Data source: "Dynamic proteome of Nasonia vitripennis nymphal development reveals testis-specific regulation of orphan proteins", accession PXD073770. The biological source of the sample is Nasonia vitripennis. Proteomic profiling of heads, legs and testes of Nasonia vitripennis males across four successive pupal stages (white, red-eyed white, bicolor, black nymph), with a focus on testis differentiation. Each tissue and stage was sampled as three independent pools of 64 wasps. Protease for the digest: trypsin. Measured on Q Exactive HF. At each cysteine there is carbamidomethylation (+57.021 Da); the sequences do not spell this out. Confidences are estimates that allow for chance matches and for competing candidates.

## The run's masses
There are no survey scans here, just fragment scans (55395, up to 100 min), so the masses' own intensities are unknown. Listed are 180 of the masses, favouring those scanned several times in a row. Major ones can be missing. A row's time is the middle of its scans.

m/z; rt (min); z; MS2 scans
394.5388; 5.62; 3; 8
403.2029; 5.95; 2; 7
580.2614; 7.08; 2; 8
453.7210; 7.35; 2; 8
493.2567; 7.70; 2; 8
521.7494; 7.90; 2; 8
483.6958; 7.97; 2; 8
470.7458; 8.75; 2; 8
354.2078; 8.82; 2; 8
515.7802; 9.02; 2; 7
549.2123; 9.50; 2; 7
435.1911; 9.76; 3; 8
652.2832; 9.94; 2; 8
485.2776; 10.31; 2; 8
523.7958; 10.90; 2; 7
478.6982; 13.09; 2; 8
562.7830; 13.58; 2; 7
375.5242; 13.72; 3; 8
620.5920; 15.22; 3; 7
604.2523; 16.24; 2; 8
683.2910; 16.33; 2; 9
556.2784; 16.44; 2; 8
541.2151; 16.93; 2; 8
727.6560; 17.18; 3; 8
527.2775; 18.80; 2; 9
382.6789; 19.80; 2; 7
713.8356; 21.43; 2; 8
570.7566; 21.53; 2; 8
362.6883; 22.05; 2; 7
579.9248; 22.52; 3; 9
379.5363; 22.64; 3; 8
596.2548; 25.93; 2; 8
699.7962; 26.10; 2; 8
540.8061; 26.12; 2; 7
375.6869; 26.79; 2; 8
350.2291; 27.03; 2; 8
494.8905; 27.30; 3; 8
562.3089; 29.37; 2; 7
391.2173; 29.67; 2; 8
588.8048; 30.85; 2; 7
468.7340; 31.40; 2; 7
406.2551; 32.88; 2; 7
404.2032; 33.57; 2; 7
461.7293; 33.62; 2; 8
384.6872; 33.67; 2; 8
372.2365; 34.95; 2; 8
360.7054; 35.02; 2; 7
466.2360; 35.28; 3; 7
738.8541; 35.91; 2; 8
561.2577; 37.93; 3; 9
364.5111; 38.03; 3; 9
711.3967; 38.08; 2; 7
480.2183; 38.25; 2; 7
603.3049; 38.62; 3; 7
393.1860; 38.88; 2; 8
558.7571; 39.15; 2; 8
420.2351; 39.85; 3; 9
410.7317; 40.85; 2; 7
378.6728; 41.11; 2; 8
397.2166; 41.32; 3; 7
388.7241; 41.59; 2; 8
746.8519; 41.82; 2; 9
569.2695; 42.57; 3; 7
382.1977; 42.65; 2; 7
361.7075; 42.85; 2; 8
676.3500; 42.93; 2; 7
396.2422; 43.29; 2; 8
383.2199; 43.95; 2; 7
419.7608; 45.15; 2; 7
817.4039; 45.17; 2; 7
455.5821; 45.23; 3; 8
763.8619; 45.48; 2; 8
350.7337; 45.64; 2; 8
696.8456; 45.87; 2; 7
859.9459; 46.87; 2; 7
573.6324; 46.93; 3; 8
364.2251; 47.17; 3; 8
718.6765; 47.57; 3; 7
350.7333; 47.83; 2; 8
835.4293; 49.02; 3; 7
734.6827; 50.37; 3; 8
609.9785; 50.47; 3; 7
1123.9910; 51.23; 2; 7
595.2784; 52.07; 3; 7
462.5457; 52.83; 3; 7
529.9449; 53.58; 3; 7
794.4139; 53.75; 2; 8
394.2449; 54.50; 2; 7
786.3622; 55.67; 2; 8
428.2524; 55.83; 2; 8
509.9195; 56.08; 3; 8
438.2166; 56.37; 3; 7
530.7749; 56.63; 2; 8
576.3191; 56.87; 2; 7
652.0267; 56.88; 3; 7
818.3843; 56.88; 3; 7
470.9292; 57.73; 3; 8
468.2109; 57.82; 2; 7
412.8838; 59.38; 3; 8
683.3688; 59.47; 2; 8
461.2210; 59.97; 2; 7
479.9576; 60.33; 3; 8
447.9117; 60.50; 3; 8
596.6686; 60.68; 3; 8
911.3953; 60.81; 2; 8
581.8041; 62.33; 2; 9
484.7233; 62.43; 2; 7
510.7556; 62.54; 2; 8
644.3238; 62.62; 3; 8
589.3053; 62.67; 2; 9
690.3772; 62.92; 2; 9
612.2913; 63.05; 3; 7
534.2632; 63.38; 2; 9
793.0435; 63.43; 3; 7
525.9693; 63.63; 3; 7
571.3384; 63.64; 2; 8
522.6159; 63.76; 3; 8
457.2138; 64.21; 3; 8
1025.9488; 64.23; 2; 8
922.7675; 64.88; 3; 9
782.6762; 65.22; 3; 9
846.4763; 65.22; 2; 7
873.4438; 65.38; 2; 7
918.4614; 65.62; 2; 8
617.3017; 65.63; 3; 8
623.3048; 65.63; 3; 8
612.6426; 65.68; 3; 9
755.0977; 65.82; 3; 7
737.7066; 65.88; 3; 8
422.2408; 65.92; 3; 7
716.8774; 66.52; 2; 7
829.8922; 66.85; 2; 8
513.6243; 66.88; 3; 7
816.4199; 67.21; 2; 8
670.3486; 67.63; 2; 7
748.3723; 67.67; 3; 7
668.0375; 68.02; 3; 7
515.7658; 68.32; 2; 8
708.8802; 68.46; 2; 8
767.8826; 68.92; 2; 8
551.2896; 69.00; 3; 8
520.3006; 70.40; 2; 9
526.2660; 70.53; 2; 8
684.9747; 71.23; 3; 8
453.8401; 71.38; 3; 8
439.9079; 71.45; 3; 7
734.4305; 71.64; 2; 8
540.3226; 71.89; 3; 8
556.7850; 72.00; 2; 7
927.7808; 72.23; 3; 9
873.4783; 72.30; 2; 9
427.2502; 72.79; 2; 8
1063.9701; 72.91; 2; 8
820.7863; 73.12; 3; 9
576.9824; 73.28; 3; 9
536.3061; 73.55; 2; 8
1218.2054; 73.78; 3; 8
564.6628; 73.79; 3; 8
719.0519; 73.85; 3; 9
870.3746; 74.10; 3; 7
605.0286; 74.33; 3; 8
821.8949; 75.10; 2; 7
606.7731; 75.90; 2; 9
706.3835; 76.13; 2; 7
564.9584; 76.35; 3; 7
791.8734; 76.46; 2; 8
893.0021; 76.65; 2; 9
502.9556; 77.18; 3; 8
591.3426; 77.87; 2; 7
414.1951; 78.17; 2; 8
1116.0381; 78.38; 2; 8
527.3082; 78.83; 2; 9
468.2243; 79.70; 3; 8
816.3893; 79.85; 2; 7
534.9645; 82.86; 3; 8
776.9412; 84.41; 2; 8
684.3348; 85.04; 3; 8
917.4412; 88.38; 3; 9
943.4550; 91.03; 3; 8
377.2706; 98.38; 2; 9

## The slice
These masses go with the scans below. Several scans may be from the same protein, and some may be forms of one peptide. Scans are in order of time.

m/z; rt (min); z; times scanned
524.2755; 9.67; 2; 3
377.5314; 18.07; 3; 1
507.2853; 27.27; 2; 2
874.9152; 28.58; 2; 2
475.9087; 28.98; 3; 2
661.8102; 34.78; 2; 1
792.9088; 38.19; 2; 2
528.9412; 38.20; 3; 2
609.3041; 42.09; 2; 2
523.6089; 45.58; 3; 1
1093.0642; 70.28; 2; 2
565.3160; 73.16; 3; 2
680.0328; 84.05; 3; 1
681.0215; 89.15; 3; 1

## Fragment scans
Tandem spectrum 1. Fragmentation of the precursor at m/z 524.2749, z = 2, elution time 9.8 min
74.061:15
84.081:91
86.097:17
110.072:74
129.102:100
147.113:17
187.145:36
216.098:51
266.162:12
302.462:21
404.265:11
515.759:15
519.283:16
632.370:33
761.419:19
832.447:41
Identified fragments: 404.265 y3, 519.283 y4, 632.370 y5, 761.419 y6, 832.447 y7, 216.098 b2, 74.061 a1, 515.759 p-17^2+, 84.081 imm K-17, 86.097 imm L/I
Ranked matches:
- TNAELDKTR: high

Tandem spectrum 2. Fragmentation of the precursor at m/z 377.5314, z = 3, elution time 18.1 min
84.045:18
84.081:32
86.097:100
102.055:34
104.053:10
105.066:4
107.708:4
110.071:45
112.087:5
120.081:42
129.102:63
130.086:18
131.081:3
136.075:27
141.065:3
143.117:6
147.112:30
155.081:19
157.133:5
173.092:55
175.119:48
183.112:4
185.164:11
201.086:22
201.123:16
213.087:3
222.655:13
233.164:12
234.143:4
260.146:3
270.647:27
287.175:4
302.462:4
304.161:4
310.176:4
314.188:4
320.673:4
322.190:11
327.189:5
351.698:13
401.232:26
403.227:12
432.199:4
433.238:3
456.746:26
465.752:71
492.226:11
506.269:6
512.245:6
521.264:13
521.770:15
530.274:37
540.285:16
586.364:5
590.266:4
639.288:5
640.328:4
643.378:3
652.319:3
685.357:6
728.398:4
Identified fragments: 175.119 y1, 222.655 y3^2+, 287.175 y4^2+, 351.698 y5^2+, 401.232 y6^2+, 465.752 y7^2+, 530.274 y8^2+, 201.086 b2, 685.357 y5-17, 456.746 y7-18^2+, 521.264 y8-18^2+, 173.092 a2, 84.045 imm E-18, 86.097 imm L/I, 102.055 imm E, 112.087 imm R-17, 521.770 y8-18^2+ isotope
Ranked matches:
- AEEVEEIRR: high

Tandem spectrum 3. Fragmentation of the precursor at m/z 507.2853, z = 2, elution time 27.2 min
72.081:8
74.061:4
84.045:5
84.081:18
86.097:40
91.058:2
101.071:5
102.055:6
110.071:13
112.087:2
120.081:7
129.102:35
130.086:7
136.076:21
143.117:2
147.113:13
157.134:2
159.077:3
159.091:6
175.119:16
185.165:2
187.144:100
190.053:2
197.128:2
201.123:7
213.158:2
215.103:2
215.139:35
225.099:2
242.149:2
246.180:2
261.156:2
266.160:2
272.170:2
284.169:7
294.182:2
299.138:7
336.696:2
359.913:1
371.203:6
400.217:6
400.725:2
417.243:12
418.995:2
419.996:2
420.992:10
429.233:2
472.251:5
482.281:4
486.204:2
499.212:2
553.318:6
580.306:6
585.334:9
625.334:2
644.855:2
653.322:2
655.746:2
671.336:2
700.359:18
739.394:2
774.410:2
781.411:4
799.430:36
Identified fragments: 147.113 y1, 284.169 y2, 371.203 y3, 472.251 y4, 585.334 y5, 700.359 y6, 799.430 y7, 400.217 y7^2+, 215.139 b2, 429.233 b4, 129.102 y1-18, 130.086 y1-17, 266.160 y2-18, 781.411 y7-18, 197.128 b2-18, 74.061 a1, 187.144 a2, 185.165 internal-IV-28, 213.158 internal-IV, 215.103 internal-VD, 225.099 internal-SH, 72.081 imm V, 84.081 imm K-17, 86.097 imm L/I, 110.071 imm H
Ranked matches:
- TIVDITSHK: high

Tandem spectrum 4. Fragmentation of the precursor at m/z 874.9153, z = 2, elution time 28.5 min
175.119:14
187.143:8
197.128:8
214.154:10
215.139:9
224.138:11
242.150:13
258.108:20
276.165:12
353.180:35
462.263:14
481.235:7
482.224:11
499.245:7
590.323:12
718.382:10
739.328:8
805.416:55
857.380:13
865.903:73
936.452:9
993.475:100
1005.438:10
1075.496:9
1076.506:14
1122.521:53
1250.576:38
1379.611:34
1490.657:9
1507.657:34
Identified fragments: 175.119 y1, 276.165 y2, 462.263 y4, 590.323 y5, 718.382 y6, 805.416 y7, 936.452 y8, 993.475 y9, 1122.521 y10, 1250.576 y11, 1379.611 y12, 1507.657 y13, 242.150 b2, 499.245 b4, 1490.657 y13-17, 224.138 b2-18, 353.180 b3-17, 481.235 b4-18, 482.224 b4-17, 739.328 b6-17, 214.154 a2, 865.903 p-18^2+, 258.108 internal-QE
Ranked matches:
- QLQEQEGMSQQSVTR: high

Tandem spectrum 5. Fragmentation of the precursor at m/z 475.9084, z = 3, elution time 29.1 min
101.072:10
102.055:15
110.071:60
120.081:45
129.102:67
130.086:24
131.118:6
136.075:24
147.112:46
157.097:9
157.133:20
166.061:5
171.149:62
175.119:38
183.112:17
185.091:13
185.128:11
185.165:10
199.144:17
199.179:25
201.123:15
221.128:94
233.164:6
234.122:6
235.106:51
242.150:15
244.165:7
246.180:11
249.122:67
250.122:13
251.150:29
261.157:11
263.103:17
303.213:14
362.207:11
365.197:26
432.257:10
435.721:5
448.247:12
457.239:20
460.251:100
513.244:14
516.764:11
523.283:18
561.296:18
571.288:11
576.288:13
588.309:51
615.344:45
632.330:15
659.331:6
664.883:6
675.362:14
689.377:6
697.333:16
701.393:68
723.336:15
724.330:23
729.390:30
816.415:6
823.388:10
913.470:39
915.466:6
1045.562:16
Identified fragments: 175.119 y1, 303.213 y2, 432.257 y3, 561.296 y4, 632.330 y5, 729.390 y6, 365.197 y6^2+, 816.415 y7, 913.470 y8, 457.239 y8^2+, 263.103 b2, 513.244 b4, 697.333 b6, 516.764 y9-18^2+, 235.106 a2, 102.055 imm E, 110.071 imm H, 120.081 imm F
Ranked matches:
- DFLHPSPAEEKR: high
Likely co-fragmented peptide: TFIQPSTR [z=2] - 249.122 b2, 362.207 b3, 460.251 y4, 588.309 y5, 701.393 y6

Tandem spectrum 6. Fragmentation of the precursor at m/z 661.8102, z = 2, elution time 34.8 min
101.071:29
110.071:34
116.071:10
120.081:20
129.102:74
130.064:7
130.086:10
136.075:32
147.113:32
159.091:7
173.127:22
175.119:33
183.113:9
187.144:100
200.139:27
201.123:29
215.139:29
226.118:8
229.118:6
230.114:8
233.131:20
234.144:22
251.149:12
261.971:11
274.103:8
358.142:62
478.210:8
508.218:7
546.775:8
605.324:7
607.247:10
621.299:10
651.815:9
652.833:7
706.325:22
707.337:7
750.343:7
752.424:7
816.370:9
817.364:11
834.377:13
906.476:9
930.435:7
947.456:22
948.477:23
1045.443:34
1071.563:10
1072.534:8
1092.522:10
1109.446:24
Identified fragments: 147.113 y1, 234.144 y2, 478.210 y4, 607.247 y5, 706.325 y6, 834.377 y7, 947.456 y8, 229.118 b2, 129.102 y1-18, 130.086 y1-17, 816.370 y7-18, 817.364 y7-17, 930.435 y8-17, 358.142 b3-18, 201.123 a2, 101.071 imm Q
Ranked matches:
- EVM(+15.99)IQVEEDSK: high

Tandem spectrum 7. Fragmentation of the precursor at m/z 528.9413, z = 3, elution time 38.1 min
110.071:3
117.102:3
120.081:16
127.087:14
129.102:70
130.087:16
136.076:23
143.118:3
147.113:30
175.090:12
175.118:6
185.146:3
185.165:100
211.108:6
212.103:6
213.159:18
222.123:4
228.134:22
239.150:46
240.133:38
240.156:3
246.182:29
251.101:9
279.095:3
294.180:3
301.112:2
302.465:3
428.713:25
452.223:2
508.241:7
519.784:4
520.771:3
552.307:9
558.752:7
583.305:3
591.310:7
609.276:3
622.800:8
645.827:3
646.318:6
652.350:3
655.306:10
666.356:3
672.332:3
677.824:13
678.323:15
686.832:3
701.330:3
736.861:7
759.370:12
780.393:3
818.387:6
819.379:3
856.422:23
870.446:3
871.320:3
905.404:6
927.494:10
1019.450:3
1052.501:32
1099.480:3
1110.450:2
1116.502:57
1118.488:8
Identified fragments: 147.113 y1, 246.182 y2, 508.241 y4, 655.306 y5, 818.387 y6, 905.404 y7, 1019.450 y8, 1116.502 y9, 558.752 y9^2+, 622.800 y10^2+, 686.832 y11^2+, 213.159 b2, 129.102 y1-18, 130.087 y1-17, 591.310 y5-64, 1052.501 y9-64, 1099.480 y9-17, 677.824 y11-18^2+, 678.323 y11-17^2+, 185.165 a2, 212.103 internal-PN, 228.134 internal-VQ, 251.101 internal-SY, 120.081 imm F, 136.076 imm Y
Ranked matches:
- LVQKPNSYFM(+15.99)DVK: high

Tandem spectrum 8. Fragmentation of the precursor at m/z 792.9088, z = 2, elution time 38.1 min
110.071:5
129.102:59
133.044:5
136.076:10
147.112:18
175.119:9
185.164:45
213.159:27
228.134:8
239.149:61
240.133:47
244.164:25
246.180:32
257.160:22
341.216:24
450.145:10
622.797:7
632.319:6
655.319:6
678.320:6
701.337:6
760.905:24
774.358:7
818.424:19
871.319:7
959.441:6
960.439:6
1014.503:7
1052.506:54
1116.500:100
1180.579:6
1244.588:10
Same neutral mass as scan 7, in a different charge state and at about the same time. Shared peaks include scan 7's b2, y1, y2, y9 and y10^2+.
Identified fragments: 147.112 y1, 246.180 y2, 1116.500 y9, 1244.588 y10, 622.797 y10^2+, 213.159 b2, 341.216 b3, 129.102 y1-18, 678.320 y11-17^2+, 185.164 a2, 760.905 p-64^2+, 228.134 internal-VQ, 257.160 internal-QK, 136.076 imm Y
Ranked matches:
- LVQKPNSYFM(+15.99)DVK: high

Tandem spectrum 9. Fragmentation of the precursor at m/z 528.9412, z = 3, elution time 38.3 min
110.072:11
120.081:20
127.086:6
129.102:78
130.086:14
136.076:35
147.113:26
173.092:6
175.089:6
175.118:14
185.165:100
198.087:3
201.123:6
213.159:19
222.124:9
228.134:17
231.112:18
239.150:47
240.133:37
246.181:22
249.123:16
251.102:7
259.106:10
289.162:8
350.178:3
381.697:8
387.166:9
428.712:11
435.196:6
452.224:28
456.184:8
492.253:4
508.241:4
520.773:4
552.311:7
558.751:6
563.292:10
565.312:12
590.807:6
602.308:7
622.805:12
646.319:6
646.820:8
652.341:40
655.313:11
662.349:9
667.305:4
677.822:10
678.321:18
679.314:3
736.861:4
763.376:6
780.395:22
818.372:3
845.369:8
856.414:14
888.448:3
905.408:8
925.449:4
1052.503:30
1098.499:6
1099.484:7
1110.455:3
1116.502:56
The same precursor as scan 7 and at about the same time. Shared peaks include scan 7's y2, y4, y5, y6, y7, y9, y9^2+ and y10^2+.
Identified fragments: 147.113 y1, 246.181 y2, 508.241 y4, 655.313 y5, 818.372 y6, 905.408 y7, 1116.502 y9, 558.751 y9^2+, 622.805 y10^2+, 213.159 b2, 129.102 y1-18, 130.086 y1-17, 1052.503 y9-64, 1098.499 y9-18, 1099.484 y9-17, 590.807 y10-64^2+, 677.822 y11-18^2+, 678.321 y11-17^2+, 185.165 a2, 120.081 imm F, 136.076 imm Y
Ranked matches:
- LVQKPNSYFM(+15.99)DVK: high

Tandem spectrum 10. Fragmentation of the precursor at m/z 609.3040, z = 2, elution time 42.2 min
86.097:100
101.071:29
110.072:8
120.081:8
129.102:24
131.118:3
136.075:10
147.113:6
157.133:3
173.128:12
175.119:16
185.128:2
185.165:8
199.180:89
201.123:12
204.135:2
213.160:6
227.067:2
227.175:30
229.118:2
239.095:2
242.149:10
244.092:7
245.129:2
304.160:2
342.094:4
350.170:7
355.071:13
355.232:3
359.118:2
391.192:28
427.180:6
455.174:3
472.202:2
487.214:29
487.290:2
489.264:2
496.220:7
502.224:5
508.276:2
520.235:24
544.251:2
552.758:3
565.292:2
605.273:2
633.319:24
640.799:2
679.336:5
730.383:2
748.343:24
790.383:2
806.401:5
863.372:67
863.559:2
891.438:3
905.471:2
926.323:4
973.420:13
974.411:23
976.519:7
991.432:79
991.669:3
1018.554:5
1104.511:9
Identified fragments: 175.119 y1, 304.160 y2, 391.192 y3, 520.235 y4, 633.319 y5, 748.343 y6, 863.372 y7, 991.432 y8, 496.220 y8^2+, 1104.511 y9, 552.758 y9^2+, 227.175 b2, 355.232 b3, 502.224 y4-18, 973.420 y8-18, 974.411 y8-17, 487.214 y8-18^2+, 544.251 y9-17^2+, 199.180 a2, 201.123 internal-DL-28, 229.118 internal-DL, 242.149 internal-LQ, 244.092 internal-QD, 359.118 internal-QDD, 472.202 internal-LQDD, 86.097 imm L/I, 101.071 imm Q
Ranked matches:
- LLQDDLESER: high

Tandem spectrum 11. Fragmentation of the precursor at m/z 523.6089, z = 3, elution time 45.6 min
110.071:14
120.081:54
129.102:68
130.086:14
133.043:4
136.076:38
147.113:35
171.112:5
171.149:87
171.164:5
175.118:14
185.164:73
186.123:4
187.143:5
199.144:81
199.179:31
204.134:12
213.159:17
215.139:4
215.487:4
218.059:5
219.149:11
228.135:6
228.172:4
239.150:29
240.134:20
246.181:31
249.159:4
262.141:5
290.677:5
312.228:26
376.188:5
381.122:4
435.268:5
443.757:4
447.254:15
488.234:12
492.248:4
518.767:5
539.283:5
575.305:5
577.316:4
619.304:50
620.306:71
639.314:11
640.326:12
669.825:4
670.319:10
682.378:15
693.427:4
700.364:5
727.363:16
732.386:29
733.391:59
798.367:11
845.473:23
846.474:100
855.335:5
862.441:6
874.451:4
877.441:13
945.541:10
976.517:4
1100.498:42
Compared with scan 9, this peptide measures about 16.00 Da lighter. Recurring here: that scan's b2, y1 and y2. Shifted by that mass: that scan's y4 to 492.248, y5 to 639.314, y9 to 1100.498.
Identified fragments: 147.113 y1, 246.181 y2, 492.248 y4, 639.314 y5, 1100.498 y9, 213.159 b2, 539.283 b9^2+, 129.102 y1-18, 130.086 y1-17, 228.172 y2-18, 669.825 y11-18^2+, 670.319 y11-17^2+, 185.164 a2, 120.081 imm F, 136.076 imm Y
Ranked matches:
- LVQKPNSYFMDVK: high

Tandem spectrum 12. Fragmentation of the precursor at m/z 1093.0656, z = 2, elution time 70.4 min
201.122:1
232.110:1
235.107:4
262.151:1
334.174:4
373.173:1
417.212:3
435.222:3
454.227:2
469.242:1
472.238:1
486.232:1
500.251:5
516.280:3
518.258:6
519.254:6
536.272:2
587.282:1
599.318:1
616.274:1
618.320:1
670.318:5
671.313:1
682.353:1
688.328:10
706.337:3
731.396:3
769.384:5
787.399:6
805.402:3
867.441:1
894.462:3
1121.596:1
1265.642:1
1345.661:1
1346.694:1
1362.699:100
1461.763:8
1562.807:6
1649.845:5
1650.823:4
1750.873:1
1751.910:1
Identified fragments: 262.151 y2, 519.254 y4, 618.320 y5, 731.396 y6, 894.462 y7, 1121.596 y9, 1265.642 y11, 1362.699 y12, 1461.763 y13, 1562.807 y14, 1649.845 y15, 1750.873 y16, 235.107 b2, 334.174 b3, 435.222 b4, 536.272 b5, 1345.661 y12-17, 867.441 y16-17^2+, 417.212 b4-18, 518.258 b5-18, 706.337 b7-18, 805.402 b8-18, 201.122 internal-VT, 469.242 internal-PGSQV
Ranked matches:
- SFVTTSTVPGSQVYLVQESR: high

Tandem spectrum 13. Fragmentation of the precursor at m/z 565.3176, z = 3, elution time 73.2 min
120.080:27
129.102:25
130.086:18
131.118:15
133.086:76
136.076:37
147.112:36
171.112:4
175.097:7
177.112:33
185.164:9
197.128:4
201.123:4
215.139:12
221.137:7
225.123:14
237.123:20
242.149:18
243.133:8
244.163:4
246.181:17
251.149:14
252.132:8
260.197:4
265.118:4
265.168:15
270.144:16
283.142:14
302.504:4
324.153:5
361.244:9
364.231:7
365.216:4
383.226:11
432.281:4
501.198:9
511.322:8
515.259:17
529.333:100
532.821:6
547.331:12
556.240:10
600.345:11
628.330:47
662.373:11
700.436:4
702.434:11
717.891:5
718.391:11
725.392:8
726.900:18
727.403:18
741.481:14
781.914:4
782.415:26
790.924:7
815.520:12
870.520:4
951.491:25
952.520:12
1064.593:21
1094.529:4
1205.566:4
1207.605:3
Identified fragments: 147.112 y1, 246.181 y2, 702.434 y6, 815.520 y7, 662.373 y11^2+, 726.900 y12^2+, 790.924 y13^2+, 242.149 b2, 129.102 y1-18, 130.086 y1-17, 1064.593 y9-17, 717.891 y12-18^2+, 718.391 y12-17^2+, 781.914 y13-18^2+, 782.415 y13-17^2+, 225.123 b2-17, 1205.566 b10-17, 727.403 y12^2+ isotope
Ranked matches:
- IQELEEHIETLLVK: high
Likely co-fragmented peptide: TYLHLPPEIVPATLK [z=3] - 260.197 y2, 265.118 b2, 361.244 y3, 432.281 y4, 515.259 b4, 529.333 y5, 725.392 b6, 741.481 y7, 870.520 y8, 951.491 b8

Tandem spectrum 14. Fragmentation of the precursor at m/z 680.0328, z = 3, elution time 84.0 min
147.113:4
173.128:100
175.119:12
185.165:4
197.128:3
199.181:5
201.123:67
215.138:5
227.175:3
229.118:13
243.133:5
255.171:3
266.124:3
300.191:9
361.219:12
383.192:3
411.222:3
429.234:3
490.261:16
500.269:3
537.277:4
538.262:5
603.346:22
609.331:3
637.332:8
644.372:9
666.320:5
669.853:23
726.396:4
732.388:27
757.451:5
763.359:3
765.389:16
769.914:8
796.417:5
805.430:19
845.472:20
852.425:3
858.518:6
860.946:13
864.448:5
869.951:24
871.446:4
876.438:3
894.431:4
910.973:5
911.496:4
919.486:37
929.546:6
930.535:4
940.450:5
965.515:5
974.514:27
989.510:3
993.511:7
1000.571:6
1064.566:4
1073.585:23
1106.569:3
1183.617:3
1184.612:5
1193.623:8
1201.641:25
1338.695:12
Identified fragments: 175.119 y1, 361.219 y3, 490.261 y4, 603.346 y5, 732.388 y6, 845.472 y7, 974.514 y8, 1073.585 y9, 1201.641 y10, 1338.695 y11, 669.853 y11^2+, 726.396 y12^2+, 769.914 y13^2+, 805.430 y14^2+, 869.951 y15^2+, 919.486 y16^2+, 201.123 b2, 300.191 b3, 429.234 b4, 500.269 b5, 1064.566 b10, 1193.623 b11, 1184.612 y10-17, 796.417 y14-18^2+, 860.946 y15-18^2+, 910.973 y16-17^2+, 411.222 b4-18, 173.128 a2, 215.138 internal-EI-28, 229.118 internal-VE, 243.133 internal-EI, 266.124 internal-HQ
Ranked matches:
- SLVEASLHQVEIEIESVR: high
Likely co-fragmented peptide: LKQEYFMVAATLQDIIR [z=3] - 644.372 y5, 757.451 y6, 929.546 y8, 1000.571 y9

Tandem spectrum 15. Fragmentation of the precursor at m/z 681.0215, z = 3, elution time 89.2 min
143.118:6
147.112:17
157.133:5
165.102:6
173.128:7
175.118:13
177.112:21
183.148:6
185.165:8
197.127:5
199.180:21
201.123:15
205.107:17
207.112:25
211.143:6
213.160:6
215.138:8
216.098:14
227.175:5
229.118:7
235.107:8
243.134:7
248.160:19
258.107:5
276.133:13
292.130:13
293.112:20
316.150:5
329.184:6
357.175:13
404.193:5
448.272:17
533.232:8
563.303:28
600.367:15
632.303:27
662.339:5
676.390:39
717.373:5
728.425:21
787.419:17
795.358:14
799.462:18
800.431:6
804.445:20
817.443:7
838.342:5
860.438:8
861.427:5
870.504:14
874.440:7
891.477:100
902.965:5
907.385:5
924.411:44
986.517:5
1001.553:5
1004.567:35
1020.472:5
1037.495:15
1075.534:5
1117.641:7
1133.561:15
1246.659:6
Identified fragments: 147.112 y1, 248.160 y2, 448.272 y4, 563.303 y5, 676.390 y6, 804.445 y7, 891.477 y8, 1004.567 y9, 1117.641 y10, 276.133 b2, 404.193 b3, 533.232 b4, 632.303 b5, 795.358 b6, 924.411 b7, 1037.495 b8, 787.419 y7-17, 874.440 y8-17, 907.385 b7-17, 1020.472 b8-17, 1133.561 b9-17, 173.128 internal-LS-28, 197.127 internal-IT-18, 199.180 internal-LL-28, 201.123 internal-LS, 215.138 internal-IT, 216.098 internal-SQ, 227.175 internal-LL, 229.118 internal-EV, 243.134 internal-EL, 258.107 internal-QE, 293.112 internal-YE, 316.150 internal-LDS, 329.184 internal-LSQ, 357.175 internal-QEV
Ranked matches:
- FQQEVYELLSQLDSITK: high

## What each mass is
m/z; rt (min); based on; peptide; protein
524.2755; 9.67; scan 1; TNAELDKTR; Paramyosin (A0A7M7H8N9)
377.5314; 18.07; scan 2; AEEVEEIRR; Paramyosin (A0A7M7H8N9)
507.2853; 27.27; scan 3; TIVDITSHK; Paramyosin (A0A7M7H8N9)
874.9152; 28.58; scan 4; QLQEQEGMSQQSVTR; Paramyosin (A0A7M7H8N9)
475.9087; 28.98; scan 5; DFLHPSPAEEKR; 40S ribosomal protein S27 (A0A7M7ISK7)
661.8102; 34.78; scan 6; EVM(+15.99)IQVEEDSK; Paramyosin (A0A7M7H8N9)
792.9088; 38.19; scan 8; LVQKPNSYFM(+15.99)DVK; 40S ribosomal protein S27 (A0A7M7ISK7)
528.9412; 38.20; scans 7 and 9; LVQKPNSYFM(+15.99)DVK; 40S ribosomal protein S27 (A0A7M7ISK7)
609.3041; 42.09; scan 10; LLQDDLESER; Paramyosin (A0A7M7H8N9)
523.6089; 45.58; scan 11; LVQKPNSYFMDVK; 40S ribosomal protein S27 (A0A7M7ISK7)
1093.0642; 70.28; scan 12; SFVTTSTVPGSQVYLVQESR; Paramyosin (A0A7M7H8N9)
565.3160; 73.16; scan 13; IQELEEHIETLLVK; Paramyosin (A0A7M7H8N9)
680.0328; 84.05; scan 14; SLVEASLHQVEIEIESVR; Paramyosin (A0A7M7H8N9)
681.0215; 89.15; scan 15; FQQEVYELLSQLDSITK; Paramyosin (A0A7M7H8N9)

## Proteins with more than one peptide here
- Scans 1, 2, 3, 4, 6, 10, 12, 13, 14 and 15: 10 peptides of Paramyosin (100114679, A0A7M7H8N9). These scans cover residues 45-54, 152-168, 197-205, 255-272, 311-319, 325-338, 412-420, 778-788, 810-824 and 855-874 of its 877 residues.
- Scans 5, 7, 8, 9 and 11: 2 peptides of 40S ribosomal protein S27 (A0A7M7ISK7). These scans cover residues 6-17 and 24-36 of its 85 residues.